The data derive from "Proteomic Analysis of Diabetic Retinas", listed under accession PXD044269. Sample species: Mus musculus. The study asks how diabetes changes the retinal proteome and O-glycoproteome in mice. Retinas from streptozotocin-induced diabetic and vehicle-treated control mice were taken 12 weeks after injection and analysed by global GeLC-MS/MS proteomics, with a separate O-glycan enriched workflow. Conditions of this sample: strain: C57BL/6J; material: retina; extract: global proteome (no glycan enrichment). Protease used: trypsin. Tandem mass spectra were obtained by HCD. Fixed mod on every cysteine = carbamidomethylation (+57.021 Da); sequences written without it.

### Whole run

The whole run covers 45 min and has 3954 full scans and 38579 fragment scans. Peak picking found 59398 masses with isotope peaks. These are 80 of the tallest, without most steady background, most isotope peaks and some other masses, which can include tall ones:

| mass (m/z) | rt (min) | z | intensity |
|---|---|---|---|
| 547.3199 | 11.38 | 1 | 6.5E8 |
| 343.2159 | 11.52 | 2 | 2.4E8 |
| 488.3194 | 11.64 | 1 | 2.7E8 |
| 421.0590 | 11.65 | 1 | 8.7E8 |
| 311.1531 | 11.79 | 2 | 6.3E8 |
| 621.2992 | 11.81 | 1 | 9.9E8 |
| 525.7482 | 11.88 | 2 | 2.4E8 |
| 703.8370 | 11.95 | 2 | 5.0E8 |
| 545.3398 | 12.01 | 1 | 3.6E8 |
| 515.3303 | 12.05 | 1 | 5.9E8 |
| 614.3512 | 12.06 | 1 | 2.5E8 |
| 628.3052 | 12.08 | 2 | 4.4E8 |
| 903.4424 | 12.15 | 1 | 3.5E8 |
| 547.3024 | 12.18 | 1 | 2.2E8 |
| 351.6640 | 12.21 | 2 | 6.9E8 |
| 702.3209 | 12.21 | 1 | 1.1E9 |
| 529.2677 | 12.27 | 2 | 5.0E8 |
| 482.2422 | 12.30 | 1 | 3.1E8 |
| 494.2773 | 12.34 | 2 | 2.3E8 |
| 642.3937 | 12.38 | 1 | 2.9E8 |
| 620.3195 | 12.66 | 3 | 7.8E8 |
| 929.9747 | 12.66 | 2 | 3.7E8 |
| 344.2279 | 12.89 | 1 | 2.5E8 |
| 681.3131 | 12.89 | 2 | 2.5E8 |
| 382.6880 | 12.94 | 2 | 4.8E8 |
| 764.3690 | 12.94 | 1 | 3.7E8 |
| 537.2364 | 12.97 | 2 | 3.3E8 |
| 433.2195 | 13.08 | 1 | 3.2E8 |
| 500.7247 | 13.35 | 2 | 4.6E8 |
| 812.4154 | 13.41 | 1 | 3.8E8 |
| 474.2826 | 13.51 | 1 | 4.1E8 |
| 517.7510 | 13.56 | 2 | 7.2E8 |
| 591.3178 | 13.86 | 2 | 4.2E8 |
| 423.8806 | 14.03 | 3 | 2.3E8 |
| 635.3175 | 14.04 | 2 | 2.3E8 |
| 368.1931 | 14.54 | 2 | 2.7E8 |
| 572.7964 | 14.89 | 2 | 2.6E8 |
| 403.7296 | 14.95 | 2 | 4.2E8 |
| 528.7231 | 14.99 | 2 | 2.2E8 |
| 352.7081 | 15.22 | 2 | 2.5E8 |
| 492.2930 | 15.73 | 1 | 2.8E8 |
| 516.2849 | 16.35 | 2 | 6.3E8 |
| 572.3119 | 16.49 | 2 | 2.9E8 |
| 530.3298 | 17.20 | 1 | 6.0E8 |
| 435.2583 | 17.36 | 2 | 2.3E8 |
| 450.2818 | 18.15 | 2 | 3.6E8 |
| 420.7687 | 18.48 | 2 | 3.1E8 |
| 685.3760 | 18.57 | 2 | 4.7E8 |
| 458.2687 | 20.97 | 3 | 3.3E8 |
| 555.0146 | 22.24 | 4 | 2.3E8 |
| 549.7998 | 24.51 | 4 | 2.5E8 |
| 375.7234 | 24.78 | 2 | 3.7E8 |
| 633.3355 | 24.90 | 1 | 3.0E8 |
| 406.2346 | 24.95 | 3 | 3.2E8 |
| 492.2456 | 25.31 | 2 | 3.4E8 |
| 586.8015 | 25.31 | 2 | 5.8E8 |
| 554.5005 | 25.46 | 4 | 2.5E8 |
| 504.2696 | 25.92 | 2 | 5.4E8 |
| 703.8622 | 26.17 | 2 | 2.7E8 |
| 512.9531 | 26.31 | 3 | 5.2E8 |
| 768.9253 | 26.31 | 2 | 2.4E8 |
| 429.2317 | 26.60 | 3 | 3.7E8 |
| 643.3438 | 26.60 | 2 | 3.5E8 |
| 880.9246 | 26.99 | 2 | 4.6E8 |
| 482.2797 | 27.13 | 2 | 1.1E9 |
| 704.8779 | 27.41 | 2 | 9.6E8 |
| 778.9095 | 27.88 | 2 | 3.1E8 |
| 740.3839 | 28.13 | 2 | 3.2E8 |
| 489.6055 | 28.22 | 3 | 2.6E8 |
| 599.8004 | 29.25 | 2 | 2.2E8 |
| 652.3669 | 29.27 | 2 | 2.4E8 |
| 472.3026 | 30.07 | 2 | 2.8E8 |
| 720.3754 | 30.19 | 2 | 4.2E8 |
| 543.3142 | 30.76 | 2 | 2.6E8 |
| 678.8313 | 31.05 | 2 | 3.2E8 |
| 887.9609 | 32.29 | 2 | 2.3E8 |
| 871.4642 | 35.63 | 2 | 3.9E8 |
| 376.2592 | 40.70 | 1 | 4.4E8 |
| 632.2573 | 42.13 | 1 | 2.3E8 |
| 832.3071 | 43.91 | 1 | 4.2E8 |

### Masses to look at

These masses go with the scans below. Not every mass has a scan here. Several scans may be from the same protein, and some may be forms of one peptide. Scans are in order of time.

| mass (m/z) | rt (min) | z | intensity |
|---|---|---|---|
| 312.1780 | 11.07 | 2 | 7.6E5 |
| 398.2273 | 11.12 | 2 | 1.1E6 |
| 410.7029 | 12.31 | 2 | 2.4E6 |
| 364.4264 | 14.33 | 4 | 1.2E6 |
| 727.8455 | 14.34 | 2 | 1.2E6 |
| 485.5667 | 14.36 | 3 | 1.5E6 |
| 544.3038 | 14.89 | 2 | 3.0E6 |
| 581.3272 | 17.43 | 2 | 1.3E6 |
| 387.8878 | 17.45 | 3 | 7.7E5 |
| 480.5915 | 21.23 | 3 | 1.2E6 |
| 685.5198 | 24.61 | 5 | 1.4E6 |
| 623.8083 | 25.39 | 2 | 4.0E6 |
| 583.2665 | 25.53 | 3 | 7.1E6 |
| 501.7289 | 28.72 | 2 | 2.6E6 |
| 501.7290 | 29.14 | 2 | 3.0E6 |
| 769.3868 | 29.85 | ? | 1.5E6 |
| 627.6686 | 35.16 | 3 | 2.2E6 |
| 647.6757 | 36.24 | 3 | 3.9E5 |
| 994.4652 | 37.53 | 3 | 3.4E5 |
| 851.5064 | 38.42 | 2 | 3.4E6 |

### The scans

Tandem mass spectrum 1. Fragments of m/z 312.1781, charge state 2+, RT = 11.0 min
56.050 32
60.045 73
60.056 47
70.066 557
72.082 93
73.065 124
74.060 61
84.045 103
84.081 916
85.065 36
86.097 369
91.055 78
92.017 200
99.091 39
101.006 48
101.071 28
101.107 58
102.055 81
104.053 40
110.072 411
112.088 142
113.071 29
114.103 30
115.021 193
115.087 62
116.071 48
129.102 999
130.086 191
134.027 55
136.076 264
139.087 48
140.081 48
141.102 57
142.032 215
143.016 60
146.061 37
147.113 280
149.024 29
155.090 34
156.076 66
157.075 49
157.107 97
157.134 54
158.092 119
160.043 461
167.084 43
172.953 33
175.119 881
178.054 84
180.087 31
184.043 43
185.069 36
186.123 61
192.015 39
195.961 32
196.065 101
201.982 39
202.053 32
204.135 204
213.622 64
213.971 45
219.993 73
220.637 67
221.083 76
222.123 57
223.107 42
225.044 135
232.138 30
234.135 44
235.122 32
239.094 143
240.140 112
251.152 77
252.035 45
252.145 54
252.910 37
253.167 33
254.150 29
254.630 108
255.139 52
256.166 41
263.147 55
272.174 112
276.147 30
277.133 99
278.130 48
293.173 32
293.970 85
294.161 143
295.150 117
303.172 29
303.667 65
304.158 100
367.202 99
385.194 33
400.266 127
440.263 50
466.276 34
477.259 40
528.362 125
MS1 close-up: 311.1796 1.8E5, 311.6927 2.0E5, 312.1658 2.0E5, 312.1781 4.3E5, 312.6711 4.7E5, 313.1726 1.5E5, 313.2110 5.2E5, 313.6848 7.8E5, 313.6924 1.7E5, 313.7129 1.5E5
Peak labels: nothing assigned
Top candidate: no confident match

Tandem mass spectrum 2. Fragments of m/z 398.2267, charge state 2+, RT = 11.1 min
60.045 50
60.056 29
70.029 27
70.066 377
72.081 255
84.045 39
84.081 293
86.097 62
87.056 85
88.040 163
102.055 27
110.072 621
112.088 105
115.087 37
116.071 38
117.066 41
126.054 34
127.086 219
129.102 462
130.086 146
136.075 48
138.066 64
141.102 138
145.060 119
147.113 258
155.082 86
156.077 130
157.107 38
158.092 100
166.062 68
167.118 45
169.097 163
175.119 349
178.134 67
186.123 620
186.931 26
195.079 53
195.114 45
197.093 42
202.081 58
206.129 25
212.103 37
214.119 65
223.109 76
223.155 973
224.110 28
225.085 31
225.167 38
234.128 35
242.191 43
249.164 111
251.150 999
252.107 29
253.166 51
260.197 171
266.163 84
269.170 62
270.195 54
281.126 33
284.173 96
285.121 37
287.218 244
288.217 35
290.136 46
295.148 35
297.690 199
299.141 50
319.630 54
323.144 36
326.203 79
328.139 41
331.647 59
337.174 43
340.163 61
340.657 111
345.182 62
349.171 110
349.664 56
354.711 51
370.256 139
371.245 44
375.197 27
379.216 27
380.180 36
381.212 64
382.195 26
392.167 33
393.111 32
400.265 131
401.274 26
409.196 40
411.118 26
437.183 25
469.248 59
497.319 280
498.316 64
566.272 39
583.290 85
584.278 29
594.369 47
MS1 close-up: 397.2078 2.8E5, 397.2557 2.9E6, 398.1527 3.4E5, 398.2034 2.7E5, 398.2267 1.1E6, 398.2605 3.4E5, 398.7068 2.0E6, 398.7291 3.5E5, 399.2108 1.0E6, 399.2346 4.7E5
Peak labels: 175.119 [y1 +R], 400.265 [y3 +PK], 497.319 [y4 +P], 249.164 [y4 2+], 594.369 [y5 +P], 297.690 [y5 2+], 326.203 [y6 2+ +G], 354.711 [y7 2+ +G], 145.060 [b2 +SG], 202.081 [b3 +G], 157.107 [y1-H2O], 158.092 [y1-NH3], 281.126 [b4-H2O], 60.045 [a1], 117.066 [a2], 70.066 [P immonium], 84.081 [K-NH3 immonium], 112.088 [R-NH3 immonium]
Top candidate: SGGPPPKR
Confidence: 99%
Runners-up: nothing close

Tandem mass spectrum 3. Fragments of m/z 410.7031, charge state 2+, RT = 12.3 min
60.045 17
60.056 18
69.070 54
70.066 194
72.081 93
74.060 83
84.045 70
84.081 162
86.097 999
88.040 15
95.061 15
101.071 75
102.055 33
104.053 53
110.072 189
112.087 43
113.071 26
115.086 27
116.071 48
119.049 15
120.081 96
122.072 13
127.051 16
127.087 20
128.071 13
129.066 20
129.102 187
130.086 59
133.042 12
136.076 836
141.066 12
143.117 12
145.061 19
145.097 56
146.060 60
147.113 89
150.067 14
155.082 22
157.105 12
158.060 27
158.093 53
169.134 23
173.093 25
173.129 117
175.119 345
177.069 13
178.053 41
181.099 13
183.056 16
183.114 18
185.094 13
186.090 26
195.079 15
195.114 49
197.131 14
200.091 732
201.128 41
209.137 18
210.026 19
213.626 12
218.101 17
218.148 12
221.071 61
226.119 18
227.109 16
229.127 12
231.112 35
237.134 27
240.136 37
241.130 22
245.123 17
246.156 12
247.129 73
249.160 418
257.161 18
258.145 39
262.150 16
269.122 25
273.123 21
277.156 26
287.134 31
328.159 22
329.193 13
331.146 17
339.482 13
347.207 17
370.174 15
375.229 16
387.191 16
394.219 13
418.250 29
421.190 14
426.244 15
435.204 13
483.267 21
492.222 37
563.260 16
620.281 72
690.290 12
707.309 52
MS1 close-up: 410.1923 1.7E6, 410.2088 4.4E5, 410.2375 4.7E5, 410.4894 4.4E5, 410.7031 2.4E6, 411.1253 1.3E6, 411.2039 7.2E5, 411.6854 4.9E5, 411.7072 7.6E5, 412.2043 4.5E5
Peak labels: 175.119 [y1 +R], 435.204 [y3 +ME], 492.222 [y4 +G], 563.260 [y5 +A], 620.281 [y6 +G], 707.309 [y7 +S], 258.145 [b3 +ISG], 158.093 [y1-NH3], 287.134 [y2-NH3], 690.290 [y7-NH3], 183.114 [b2-H2O], 240.136 [b3-H2O], 173.129 [a2], 60.045 [S immonium], 84.045 [E-H2O immonium], 86.097 [L/I immonium], 102.055 [E immonium], 104.053 [M immonium], 112.087 [R-NH3 immonium]
Top candidate: ISGAGMER
Confidence: 99%
Runners-up: nothing close

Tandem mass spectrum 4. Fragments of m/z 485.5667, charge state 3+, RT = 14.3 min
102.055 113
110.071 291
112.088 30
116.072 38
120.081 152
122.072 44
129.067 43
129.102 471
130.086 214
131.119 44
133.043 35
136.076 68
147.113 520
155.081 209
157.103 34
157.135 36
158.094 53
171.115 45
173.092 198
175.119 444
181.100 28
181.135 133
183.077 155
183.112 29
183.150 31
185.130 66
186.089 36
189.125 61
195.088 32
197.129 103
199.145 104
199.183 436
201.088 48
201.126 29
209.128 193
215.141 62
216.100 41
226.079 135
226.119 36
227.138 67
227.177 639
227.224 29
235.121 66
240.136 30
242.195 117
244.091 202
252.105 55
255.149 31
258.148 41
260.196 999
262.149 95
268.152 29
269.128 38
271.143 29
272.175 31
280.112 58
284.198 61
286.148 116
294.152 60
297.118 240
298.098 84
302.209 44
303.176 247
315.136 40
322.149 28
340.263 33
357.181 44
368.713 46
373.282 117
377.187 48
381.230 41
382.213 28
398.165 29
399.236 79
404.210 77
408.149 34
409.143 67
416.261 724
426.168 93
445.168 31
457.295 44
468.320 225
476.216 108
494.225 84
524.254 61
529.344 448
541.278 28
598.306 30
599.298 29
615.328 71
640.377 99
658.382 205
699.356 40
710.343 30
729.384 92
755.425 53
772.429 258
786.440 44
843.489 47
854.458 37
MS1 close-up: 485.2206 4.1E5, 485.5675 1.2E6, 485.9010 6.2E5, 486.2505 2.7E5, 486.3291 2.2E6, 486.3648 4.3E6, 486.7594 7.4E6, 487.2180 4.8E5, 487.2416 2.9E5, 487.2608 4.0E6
Peak labels: 147.113 [y1 +K], 404.210 [y4 +GAE], 541.278 [y5 +H], 271.143 [y5 2+], 598.306 [y6 +G], 699.356 [y7 +T], 129.102 [y1-H2O], 130.086 [y1-NH3], 258.148 [y2-H2O], 524.254 [y5-NH3], 181.100 [b2-H2O], 171.115 [a2], 102.055 [E immonium], 110.071 [H immonium], 120.081 [F immonium], 133.043 [C(cam) immonium]
Top candidate: TPHCFLTGHGAEK
Confidence: 90%
Runners-up: nothing close

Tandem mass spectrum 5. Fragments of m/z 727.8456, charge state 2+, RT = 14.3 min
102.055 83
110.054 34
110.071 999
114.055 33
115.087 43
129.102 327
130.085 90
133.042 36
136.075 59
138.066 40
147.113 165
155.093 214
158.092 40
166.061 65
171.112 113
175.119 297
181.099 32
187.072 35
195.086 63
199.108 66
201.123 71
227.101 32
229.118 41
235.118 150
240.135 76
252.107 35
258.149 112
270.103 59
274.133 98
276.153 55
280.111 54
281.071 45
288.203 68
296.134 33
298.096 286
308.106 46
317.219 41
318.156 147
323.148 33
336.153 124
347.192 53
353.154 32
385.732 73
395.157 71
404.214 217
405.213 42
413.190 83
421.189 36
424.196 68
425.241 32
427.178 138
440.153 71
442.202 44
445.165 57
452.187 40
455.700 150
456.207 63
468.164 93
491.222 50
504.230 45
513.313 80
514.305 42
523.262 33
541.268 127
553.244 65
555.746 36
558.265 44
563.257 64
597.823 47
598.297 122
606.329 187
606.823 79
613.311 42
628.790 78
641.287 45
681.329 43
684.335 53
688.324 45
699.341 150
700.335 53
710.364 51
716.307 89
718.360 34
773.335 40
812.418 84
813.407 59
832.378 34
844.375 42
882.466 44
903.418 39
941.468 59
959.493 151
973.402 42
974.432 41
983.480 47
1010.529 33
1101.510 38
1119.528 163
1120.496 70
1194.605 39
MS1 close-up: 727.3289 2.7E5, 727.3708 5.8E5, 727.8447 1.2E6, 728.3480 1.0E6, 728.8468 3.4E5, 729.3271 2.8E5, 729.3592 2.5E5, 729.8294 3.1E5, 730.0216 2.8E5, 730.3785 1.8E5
Same neutral mass as scan 4, at another charge and at about the same time. Recurring here: that scan's y1, y4, y5, y6 and y7.
Peak labels: 147.113 [y1 +K], 276.153 [y2 +E], 347.192 [y3 +A], 404.214 [y4 +G], 541.268 [y5 +H], 598.297 [y6 +G], 699.341 [y7 +T], 812.418 [y8 +L], 959.493 [y9 +F], 1119.528 [y10 +C], 628.790 [y11 2+ +H], 199.108 [b2 +TP], 129.102 [y1-H2O], 130.085 [y1-NH3], 258.149 [y2-H2O], 523.262 [y5-H2O], 681.329 [y7-H2O], 941.468 [y9-H2O], 1101.510 [y10-H2O], 181.099 [b2-H2O], 318.156 [b3-H2O], 171.112 [a2], 252.107 [int(GHG)], 296.134 [int(TGH)], 323.148 [int(GHGA)], 353.154 [int(TGHG)], 421.189 [int(CFL)], 445.165 [int(HCF)], 102.055 [E immonium], 110.071 [H immonium], 133.042 [C(cam) immonium]
Top candidate: TPHCFLTGHGAEK
Confidence: 99%
Runners-up: nothing close

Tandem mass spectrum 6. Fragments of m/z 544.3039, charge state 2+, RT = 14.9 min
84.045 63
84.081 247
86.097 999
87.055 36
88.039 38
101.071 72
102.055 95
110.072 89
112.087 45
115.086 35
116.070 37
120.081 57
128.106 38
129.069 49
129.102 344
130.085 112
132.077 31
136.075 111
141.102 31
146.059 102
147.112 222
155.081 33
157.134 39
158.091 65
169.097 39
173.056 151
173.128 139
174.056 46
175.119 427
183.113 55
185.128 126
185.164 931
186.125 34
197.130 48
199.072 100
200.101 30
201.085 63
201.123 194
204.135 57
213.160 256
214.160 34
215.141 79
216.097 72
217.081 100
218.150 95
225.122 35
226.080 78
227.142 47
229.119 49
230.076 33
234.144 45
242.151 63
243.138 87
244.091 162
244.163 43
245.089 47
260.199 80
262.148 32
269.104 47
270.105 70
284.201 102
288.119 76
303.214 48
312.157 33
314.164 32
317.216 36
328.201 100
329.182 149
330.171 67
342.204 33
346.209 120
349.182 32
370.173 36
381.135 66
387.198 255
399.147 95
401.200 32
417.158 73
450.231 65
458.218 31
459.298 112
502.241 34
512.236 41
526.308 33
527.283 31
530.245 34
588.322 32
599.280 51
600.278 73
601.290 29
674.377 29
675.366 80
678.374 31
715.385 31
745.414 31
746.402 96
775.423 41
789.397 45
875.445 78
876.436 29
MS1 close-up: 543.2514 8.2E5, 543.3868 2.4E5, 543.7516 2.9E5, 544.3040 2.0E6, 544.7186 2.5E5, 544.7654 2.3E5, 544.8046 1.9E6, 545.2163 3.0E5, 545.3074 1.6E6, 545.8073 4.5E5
Peak labels: 147.112 [y1 +K], 218.150 [y2 +A], 346.209 [y3 +Q], 459.298 [y4 +I], 675.366 [y6 +SE], 746.402 [y7 +A], 875.445 [y8 +E], 213.160 [b2 +VI], 342.204 [b3 +E], 129.102 [y1-H2O], 130.085 [y1-NH3], 201.123 [y2-NH3], 329.182 [y3-NH3], 185.164 [a2], 288.119 [int(EAS)], 401.200 [int(IEAS)], 417.158 [int(EASE)], 84.045 [E-H2O immonium], 84.081 [K-NH3 immonium], 86.097 [L/I immonium], 101.071 [Q immonium], 102.055 [E immonium]
Top candidate: VIEASEIQAK
Confidence: 99%
Runners-up: nothing close

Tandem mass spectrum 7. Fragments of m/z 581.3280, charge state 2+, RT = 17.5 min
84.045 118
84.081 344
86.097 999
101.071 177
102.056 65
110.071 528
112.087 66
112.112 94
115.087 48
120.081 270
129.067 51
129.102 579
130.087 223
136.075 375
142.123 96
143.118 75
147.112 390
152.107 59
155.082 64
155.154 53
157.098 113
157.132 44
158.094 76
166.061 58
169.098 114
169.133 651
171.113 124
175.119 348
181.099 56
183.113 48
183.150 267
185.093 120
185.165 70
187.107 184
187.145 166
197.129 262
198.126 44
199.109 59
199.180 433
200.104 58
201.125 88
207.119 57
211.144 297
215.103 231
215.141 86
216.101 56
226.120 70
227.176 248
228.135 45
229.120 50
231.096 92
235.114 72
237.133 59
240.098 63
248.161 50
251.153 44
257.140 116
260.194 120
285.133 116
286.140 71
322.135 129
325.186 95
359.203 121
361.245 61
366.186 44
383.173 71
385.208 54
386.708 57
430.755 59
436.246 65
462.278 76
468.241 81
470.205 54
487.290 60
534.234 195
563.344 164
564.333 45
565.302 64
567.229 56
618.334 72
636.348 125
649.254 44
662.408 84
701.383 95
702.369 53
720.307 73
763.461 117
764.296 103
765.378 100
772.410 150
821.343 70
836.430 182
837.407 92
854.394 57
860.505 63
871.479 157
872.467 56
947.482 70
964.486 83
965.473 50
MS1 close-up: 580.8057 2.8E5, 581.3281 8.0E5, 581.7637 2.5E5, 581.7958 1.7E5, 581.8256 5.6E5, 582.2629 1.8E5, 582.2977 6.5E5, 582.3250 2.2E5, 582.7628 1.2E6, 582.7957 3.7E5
Peak labels: 175.119 [y1 +R], 359.203 [y3 +PS], 487.290 [y4 +K], 618.334 [y5 +M], 765.378 [y6 +M(ox)], 468.241 [y8 2+ +VA], 227.176 [b2 +LI], 158.094 [y1-NH3], 772.410 [y7-CH4SO], 871.479 [y8-CH4SO], 436.246 [y8-CH4SO 2+], 199.180 [a2], 84.081 [K-NH3 immonium], 86.097 [L/I immonium], 112.087 [R-NH3 immonium]
Top candidate: LIVAM(ox)MKPSR
Confidence: 90%
Runners-up: LIVAMM(ox)KPSR (prob. 5%)
Too few site-determining ions to place the modification firmly.

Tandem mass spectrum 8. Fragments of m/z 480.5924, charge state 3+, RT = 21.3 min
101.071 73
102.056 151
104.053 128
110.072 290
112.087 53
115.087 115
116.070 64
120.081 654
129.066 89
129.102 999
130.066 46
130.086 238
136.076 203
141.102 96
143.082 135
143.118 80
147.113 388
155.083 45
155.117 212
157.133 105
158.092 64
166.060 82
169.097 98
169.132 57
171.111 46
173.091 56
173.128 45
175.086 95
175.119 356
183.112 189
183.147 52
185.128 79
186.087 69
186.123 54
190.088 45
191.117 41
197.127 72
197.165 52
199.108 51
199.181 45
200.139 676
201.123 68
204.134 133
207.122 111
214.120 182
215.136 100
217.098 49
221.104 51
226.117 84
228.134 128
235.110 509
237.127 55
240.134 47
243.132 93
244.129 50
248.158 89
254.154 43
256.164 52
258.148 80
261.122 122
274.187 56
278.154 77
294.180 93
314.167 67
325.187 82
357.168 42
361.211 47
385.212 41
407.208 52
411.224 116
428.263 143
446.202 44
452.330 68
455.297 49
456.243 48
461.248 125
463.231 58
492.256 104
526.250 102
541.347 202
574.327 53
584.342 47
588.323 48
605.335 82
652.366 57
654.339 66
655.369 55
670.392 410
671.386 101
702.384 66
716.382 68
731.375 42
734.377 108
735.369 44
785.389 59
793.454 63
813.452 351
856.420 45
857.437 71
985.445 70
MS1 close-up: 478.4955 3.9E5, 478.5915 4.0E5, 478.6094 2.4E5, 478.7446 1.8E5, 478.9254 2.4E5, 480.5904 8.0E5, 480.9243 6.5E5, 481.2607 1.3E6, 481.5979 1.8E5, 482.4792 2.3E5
Peak labels: 147.113 [y1 +K], 248.158 [y2 +T], 411.224 [y3 +Y], 526.250 [y4 +D], 654.339 [y5 +K], 785.389 [y6 +M], 856.420 [y7 +A], 200.139 [b2 +KA], 455.297 [b5 +AAL], 584.342 [b6 +E], 655.369 [b7 +A], 129.102 [y1-H2O], 130.086 [y1-NH3], 116.070 [y2-NH3 2+], 183.112 [b2-NH3], 254.154 [b3-NH3], 325.187 [b4-NH3], 214.120 [int(AAA)], 256.164 [int(AAL)], 314.167 [int(ALE)], 446.202 [int(AMKD)], 102.056 [E immonium], 104.053 [M immonium], 136.076 [Y immonium]
Top candidate: KAAALEAMKDYTK
Confidence: 99%
Runners-up: nothing close

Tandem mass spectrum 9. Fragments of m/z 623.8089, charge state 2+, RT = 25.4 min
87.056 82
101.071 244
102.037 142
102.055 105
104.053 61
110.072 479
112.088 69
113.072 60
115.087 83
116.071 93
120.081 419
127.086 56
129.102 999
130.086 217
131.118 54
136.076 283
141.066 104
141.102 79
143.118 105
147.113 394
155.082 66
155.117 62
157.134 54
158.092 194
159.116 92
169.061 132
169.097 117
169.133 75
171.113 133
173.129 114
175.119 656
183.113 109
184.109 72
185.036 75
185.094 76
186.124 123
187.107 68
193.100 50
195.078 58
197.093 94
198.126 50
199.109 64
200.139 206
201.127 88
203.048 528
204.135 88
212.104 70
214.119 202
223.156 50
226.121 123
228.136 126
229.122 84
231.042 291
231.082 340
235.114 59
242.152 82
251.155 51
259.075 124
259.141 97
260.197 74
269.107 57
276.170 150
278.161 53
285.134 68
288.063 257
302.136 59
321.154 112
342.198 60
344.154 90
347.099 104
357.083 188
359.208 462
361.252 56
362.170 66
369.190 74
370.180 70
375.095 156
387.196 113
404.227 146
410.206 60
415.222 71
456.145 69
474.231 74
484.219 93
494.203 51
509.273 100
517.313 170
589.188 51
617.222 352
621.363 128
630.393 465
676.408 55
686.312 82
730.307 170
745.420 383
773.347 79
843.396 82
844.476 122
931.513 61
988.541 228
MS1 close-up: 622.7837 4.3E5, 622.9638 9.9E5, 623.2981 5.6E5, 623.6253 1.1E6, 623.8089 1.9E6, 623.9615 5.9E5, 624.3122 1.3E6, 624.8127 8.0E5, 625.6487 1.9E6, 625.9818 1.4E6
Peak labels: 175.119 [y1 +R], 276.170 [y2 +T], 404.227 [y3 +Q], 517.313 [y4 +L], 630.393 [y5 +L], 745.420 [y6 +D], 844.476 [y7 +V], 931.513 [y8 +S], 988.541 [y9 +G], 259.075 [b2 +M(ox)E(-h2o)], 617.222 [b6], 730.307 [b7 +L], 843.396 [b8 +L], 158.092 [y1-NH3], 259.141 [y2-NH3], 387.196 [y3-NH3], 195.078 [b2-CH4SO], 231.082 [a2], 302.136 [int(SVD)], 415.222 [int(SVDL)], 101.071 [Q immonium], 104.053 [M immonium], 112.088 [R-NH3 immonium]
Top candidate: M(ox)E(-h2o)GSVDLLQTR
Confidence: 90%
Runners-up: nothing close

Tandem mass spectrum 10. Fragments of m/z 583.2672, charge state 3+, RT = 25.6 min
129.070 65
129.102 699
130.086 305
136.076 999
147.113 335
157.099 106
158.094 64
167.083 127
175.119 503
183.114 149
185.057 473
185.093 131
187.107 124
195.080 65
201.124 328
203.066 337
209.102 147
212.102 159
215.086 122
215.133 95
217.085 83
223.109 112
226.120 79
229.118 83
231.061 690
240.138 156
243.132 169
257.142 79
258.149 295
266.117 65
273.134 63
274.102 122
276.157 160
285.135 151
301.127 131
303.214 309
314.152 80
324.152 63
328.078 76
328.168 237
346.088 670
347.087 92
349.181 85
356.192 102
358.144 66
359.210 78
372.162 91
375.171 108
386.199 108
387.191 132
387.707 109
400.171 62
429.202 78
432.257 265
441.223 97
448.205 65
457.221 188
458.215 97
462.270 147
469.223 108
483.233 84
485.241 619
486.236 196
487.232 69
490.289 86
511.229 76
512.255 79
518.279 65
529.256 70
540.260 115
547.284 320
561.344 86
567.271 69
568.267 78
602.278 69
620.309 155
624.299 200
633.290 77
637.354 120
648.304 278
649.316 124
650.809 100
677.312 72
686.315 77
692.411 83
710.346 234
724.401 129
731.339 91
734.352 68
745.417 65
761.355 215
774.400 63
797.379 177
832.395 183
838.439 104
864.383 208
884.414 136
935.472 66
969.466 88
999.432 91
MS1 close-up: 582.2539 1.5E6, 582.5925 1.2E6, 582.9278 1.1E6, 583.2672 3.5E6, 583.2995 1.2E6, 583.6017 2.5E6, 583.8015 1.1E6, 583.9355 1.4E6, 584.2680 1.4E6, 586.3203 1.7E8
Peak labels: 175.119 [y1 +R], 303.214 [y2 +K], 432.257 [y3 +E], 547.284 [y4 +D], 710.346 [y5 +Y], 797.379 [y6 +S], 884.414 [y7 +S], 999.432 [y8 +D], 485.241 [b4], 648.304 [b5 +Y], 864.383 [b7 +TD], 158.094 [y1-NH3], 731.339 [b6-H2O], 620.309 [a5], 136.076 [Y immonium]
Top candidate: M(ox)LLE(-h2o)YTDSSYDEKR
Confidence: 70%
Runners-up: M(ox)LLEYT(-h2o)DSSYDEKR (prob. 15%); other (prob. 15%)
Too few site-determining ions to place the modification firmly.

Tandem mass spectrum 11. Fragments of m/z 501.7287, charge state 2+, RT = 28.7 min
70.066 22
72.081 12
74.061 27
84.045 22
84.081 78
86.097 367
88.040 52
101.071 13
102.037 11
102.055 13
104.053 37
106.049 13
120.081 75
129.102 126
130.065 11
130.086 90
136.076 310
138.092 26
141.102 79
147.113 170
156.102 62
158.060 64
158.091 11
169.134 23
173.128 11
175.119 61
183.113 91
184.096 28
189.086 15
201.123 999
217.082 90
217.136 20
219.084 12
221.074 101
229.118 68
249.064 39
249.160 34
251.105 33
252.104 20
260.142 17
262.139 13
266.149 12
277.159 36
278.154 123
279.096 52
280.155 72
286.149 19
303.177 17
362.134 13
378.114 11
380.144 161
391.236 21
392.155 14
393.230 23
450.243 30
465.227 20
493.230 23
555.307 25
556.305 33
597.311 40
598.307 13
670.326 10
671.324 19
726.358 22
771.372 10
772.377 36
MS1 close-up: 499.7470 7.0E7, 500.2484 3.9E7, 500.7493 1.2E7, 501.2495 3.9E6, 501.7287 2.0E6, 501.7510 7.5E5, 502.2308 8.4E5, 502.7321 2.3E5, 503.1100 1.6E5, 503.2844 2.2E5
Peak labels: 175.119 [y1 +R], 303.177 [y2 +Q], 450.243 [y3 +F], 597.311 [y4 +F], 158.091 [y1-NH3], 286.149 [y2-NH3], 84.045 [Q-NH3 immonium], 101.071 [Q immonium], 104.053 [M immonium], 120.081 [F immonium]
Top candidate: M(ox)FE(-h2o)FFQR
Confidence: 30%
Runners-up: other (prob. 70%)

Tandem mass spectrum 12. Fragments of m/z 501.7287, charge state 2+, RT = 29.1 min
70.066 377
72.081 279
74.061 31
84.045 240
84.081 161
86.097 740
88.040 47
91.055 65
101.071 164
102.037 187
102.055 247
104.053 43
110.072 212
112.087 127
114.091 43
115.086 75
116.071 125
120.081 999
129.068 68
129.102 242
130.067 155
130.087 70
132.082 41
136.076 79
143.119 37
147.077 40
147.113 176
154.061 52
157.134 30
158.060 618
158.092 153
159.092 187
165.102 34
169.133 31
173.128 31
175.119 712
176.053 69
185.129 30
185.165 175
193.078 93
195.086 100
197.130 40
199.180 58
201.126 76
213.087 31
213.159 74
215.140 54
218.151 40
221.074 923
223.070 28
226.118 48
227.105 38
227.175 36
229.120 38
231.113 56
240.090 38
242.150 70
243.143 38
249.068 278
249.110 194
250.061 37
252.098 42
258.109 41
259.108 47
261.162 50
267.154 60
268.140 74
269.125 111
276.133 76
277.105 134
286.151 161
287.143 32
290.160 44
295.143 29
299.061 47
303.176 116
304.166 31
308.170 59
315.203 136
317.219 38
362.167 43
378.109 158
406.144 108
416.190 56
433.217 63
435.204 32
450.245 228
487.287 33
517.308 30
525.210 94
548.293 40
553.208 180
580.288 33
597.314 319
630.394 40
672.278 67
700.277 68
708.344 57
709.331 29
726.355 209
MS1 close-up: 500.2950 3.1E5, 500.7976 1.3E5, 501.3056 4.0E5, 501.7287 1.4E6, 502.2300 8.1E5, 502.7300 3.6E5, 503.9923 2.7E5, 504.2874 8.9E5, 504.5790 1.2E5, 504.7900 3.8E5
Peak labels: nothing assigned
Top candidate: no confident match

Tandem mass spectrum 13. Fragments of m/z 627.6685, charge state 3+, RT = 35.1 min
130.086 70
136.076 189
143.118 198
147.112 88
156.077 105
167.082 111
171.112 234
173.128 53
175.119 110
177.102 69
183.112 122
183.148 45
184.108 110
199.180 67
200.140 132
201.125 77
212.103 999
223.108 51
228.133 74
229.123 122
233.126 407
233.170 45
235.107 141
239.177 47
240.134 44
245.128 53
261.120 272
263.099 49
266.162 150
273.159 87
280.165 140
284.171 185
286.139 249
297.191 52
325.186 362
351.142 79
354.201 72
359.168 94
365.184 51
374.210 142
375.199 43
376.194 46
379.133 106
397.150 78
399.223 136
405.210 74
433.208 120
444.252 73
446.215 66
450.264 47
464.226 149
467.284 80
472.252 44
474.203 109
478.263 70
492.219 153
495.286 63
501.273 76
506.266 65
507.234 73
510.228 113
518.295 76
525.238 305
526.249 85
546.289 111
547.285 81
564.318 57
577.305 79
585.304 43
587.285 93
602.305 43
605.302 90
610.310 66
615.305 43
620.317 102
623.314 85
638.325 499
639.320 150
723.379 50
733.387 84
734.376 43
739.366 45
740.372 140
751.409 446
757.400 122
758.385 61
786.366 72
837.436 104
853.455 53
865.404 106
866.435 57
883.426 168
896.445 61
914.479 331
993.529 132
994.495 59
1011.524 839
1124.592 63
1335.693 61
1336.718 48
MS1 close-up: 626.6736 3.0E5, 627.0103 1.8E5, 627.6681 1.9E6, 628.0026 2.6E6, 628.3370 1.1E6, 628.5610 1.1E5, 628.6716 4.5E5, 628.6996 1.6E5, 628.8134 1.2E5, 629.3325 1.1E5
Peak labels: 147.112 [y1 +K], 284.171 [y2 +H], 525.238 [y5 +D(-h2o)GS], 638.325 [y6 +I], 751.409 [y7 +L], 914.479 [y8 +Y], 1011.524 [y9 +P], 506.266 [y9 2+], 1335.693 [y12 +PNL], 171.112 [b2 +LG], 399.223 [b4 +LD], 546.289 [b5 +F], 130.086 [y1-NH3], 266.162 [y2-H2O], 177.102 [y3-H2O 2+], 507.234 [y5-H2O], 620.317 [y6-H2O], 734.376 [y7-NH3], 994.495 [y9-NH3], 143.118 [a2], 518.295 [a5], 286.139 [int(GLD)], 325.186 [int(PNL)], 359.168 [int(FPN)], 374.210 [int(LPY)], 379.133 [int(D(-h2o)GSH)], 433.208 [int(GLDF)], 472.252 [int(FPNL)], 585.304 [int(PNLPY)], 136.076 [Y immonium]
Top candidate: LGLDFPNLPYLID(-h2o)GSHK
Confidence: 65%
Runners-up: LGLDFPNLPYLIDGS(-h2o)HK (prob. 25%)
Too few site-determining ions to place the modification firmly.

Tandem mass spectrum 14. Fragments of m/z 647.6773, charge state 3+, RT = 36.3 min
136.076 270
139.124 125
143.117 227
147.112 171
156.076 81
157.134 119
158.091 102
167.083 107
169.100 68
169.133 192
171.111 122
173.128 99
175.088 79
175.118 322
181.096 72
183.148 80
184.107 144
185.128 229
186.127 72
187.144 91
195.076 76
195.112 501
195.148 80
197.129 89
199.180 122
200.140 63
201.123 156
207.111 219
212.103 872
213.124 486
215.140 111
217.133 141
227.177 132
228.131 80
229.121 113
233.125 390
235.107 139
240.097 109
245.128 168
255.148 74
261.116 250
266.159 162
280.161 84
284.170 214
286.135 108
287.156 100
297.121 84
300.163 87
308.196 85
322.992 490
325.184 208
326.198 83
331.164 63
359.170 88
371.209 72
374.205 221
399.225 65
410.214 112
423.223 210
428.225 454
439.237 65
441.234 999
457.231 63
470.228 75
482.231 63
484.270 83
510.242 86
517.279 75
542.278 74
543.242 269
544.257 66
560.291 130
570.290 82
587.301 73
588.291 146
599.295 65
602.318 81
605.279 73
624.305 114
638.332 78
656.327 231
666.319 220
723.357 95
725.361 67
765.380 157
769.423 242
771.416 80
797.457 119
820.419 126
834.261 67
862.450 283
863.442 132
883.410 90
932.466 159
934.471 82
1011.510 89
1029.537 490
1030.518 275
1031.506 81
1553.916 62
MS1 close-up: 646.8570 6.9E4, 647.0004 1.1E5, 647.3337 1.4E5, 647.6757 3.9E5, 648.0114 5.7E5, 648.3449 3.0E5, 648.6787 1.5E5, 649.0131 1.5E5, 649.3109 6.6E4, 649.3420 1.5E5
Peak labels: 147.112 [y1 +K], 284.170 [y2 +H], 371.209 [y3 +S], 428.225 [y4 +G], 543.242 [y5 +D], 656.327 [y6 +I], 769.423 [y7 +L], 932.466 [y8 +Y], 1029.537 [y9 +P], 213.124 [b2 +(ac)-LG], 441.234 [b4 +LD], 588.291 [b5 +F], 266.159 [y2-H2O], 410.214 [y4-H2O], 638.332 [y6-H2O], 1011.510 [y9-H2O], 195.112 [b2-H2O], 308.196 [b3-H2O], 423.223 [b4-H2O], 570.290 [b5-H2O], 185.128 [a2], 325.184 [int(PNL)], 359.170 [int(FPN)], 374.205 [int(LPY)], 399.225 [int(LIDG)], 602.318 [int(PYLID)], 136.076 [Y immonium]
Top candidate: (ac)-LGLDFPNLPYLIDGSHK
Confidence: 85%
Runners-up: other (prob. 15%)

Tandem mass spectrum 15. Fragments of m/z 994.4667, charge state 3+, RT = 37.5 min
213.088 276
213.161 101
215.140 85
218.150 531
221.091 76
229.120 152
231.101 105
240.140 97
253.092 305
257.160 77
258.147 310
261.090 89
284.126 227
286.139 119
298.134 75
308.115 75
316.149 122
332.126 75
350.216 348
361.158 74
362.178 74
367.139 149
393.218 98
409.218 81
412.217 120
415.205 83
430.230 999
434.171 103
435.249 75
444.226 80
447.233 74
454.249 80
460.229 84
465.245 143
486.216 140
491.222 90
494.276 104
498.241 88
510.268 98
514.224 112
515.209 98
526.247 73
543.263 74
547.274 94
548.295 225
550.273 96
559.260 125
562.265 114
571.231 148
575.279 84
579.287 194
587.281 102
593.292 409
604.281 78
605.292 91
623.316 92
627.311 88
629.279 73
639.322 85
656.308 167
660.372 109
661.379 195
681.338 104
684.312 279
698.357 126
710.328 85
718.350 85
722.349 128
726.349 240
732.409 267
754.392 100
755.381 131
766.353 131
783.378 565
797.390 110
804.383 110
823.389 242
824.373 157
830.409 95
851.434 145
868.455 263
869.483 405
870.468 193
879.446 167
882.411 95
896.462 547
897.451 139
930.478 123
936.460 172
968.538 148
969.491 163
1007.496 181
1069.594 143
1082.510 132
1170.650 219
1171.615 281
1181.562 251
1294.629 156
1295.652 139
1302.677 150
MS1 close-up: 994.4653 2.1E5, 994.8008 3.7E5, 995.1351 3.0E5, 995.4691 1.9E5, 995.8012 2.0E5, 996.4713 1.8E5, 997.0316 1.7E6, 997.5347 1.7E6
Peak labels: 218.150 [y2 +AK], 430.230 [y4 +PD], 593.292 [y5 +Y], 722.349 [y6 +E], 823.389 [y7 +T], 936.460 [y8 +L], 1007.496 [y9 +A], 258.147 [b3 +SIG], 316.149 [y3-NH3], 412.217 [y4-H2O], 575.279 [y5-H2O], 460.229 [y8-NH3 2+], 718.350 [b7-H2O], 284.126 [int(PDA)], 332.126 [int(MEA)]
Top candidate: SIGYSDLFCLSKDDLMEALTEYPDAK
Confidence: 90%
Runners-up: nothing close

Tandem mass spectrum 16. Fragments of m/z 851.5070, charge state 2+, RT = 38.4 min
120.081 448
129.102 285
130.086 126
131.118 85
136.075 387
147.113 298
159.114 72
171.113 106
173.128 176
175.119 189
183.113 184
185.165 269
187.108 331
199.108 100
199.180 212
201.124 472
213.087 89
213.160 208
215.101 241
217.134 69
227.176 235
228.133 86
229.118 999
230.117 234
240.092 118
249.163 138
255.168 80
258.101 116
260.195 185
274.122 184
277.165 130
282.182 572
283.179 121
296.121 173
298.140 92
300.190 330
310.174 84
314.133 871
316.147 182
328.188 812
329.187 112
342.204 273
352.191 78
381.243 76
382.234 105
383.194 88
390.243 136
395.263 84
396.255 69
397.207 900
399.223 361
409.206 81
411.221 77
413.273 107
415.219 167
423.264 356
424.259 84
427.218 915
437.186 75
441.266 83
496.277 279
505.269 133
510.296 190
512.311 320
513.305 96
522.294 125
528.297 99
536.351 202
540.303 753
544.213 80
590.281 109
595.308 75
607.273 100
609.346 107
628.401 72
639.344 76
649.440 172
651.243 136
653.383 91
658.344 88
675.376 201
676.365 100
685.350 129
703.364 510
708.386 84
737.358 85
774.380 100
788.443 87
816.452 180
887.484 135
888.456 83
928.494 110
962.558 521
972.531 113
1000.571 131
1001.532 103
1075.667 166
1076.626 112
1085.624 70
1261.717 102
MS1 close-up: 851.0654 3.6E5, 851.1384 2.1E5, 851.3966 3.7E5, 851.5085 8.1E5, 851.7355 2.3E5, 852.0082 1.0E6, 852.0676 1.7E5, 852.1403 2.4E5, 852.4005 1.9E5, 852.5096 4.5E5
Peak labels: 147.113 [y1 +K], 260.195 [y2 +I], 423.264 [y3 +Y], 536.351 [y4 +L], 649.440 [y5 +L], 962.558 [y8 +PTD], 1261.717 [y11 +SVI], 229.118 [b2 +LD], 328.188 [b3 +V], 441.266 [b4 +L], 528.297 [b5 +S], 129.102 [y1-H2O], 130.086 [y1-NH3], 310.174 [b3-H2O], 510.296 [b5-H2O], 201.124 [a2], 300.190 [a3], 413.273 [a4], 314.133 [int(PTD)], 342.204 [int(DLL)], 415.219 [int(DVLS)], 427.218 [int(IPTD)], 505.269 [int(DLLY)], 540.303 [int(PTDLL)], 703.364 [int(PTDLLY)], 136.075 [Y immonium]
Top candidate: LDVLSVIPTDLLYIK
Confidence: 99%
Runners-up: nothing close

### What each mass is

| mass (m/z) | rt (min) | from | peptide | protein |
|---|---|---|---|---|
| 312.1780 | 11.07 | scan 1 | unknown | - |
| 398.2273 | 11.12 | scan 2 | SGGPPPKR | Rbmx (or a close relative) |
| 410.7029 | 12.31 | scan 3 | ISGAGMER | Hnrnpm |
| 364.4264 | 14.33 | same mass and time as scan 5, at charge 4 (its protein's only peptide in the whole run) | TPHCFLTGHGAEK | Asrgl1 (rests on one peptide) |
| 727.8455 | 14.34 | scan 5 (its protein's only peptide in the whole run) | TPHCFLTGHGAEK | Asrgl1 (rests on one peptide) |
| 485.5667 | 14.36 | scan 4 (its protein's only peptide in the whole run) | TPHCFLTGHGAEK | Asrgl1 (rests on one peptide) |
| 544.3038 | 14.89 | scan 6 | VIEASEIQAK | Selenbp1 (or a close relative) |
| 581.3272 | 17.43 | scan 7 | LIVAM(ox)MKPSR (site uncertain) | Anxa5 |
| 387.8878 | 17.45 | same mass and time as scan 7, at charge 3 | LIVAM(ox)MKPSR (site uncertain) | Anxa5 |
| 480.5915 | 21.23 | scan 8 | KAAALEAMKDYTK | Stip1 |
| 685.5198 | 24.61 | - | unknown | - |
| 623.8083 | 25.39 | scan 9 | M(ox)E(-h2o)GSVDLLQTR | Cnga1 |
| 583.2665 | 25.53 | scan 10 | M(ox)LLE(-h2o)YTDSSYDEKR (site uncertain) | Gstm1 |
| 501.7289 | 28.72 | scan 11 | M(ox)FE(-h2o)FFQR (only a guess) | Cnga1, if the peptide is right |
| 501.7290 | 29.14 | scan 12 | unknown | - |
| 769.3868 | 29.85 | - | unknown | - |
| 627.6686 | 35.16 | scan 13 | LGLDFPNLPYLID(-h2o)GSHK (site uncertain) | Gstm1 (or a close relative) |
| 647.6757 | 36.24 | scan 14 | (ac)-LGLDFPNLPYLIDGSHK | Gstm1 (or a close relative) |
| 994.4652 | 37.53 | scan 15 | SIGYSDLFCLSKDDLMEALTEYPDAK | Cnga1 (or a close relative) |
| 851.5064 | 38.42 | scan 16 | LDVLSVIPTDLLYIK | Cnga1 |

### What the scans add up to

- Scans 9, 15 and 16: 3 peptides of Cyclic nucleotide-gated channel alpha-1 (Cnga1, P29974). These scans cover residues 240-254, 559-584 and 622-632 of its 684 residues. 1 of the peptides could also come from a close relative. Scan 11 may belong here too.
- Scans 10, 13 and 14: 2 peptides of Glutathione S-transferase Mu 1 (Gstm1, P10649). These scans cover residues 19-32 and 53-69 of its 218 residues. 1 of the peptides could also come from a close relative.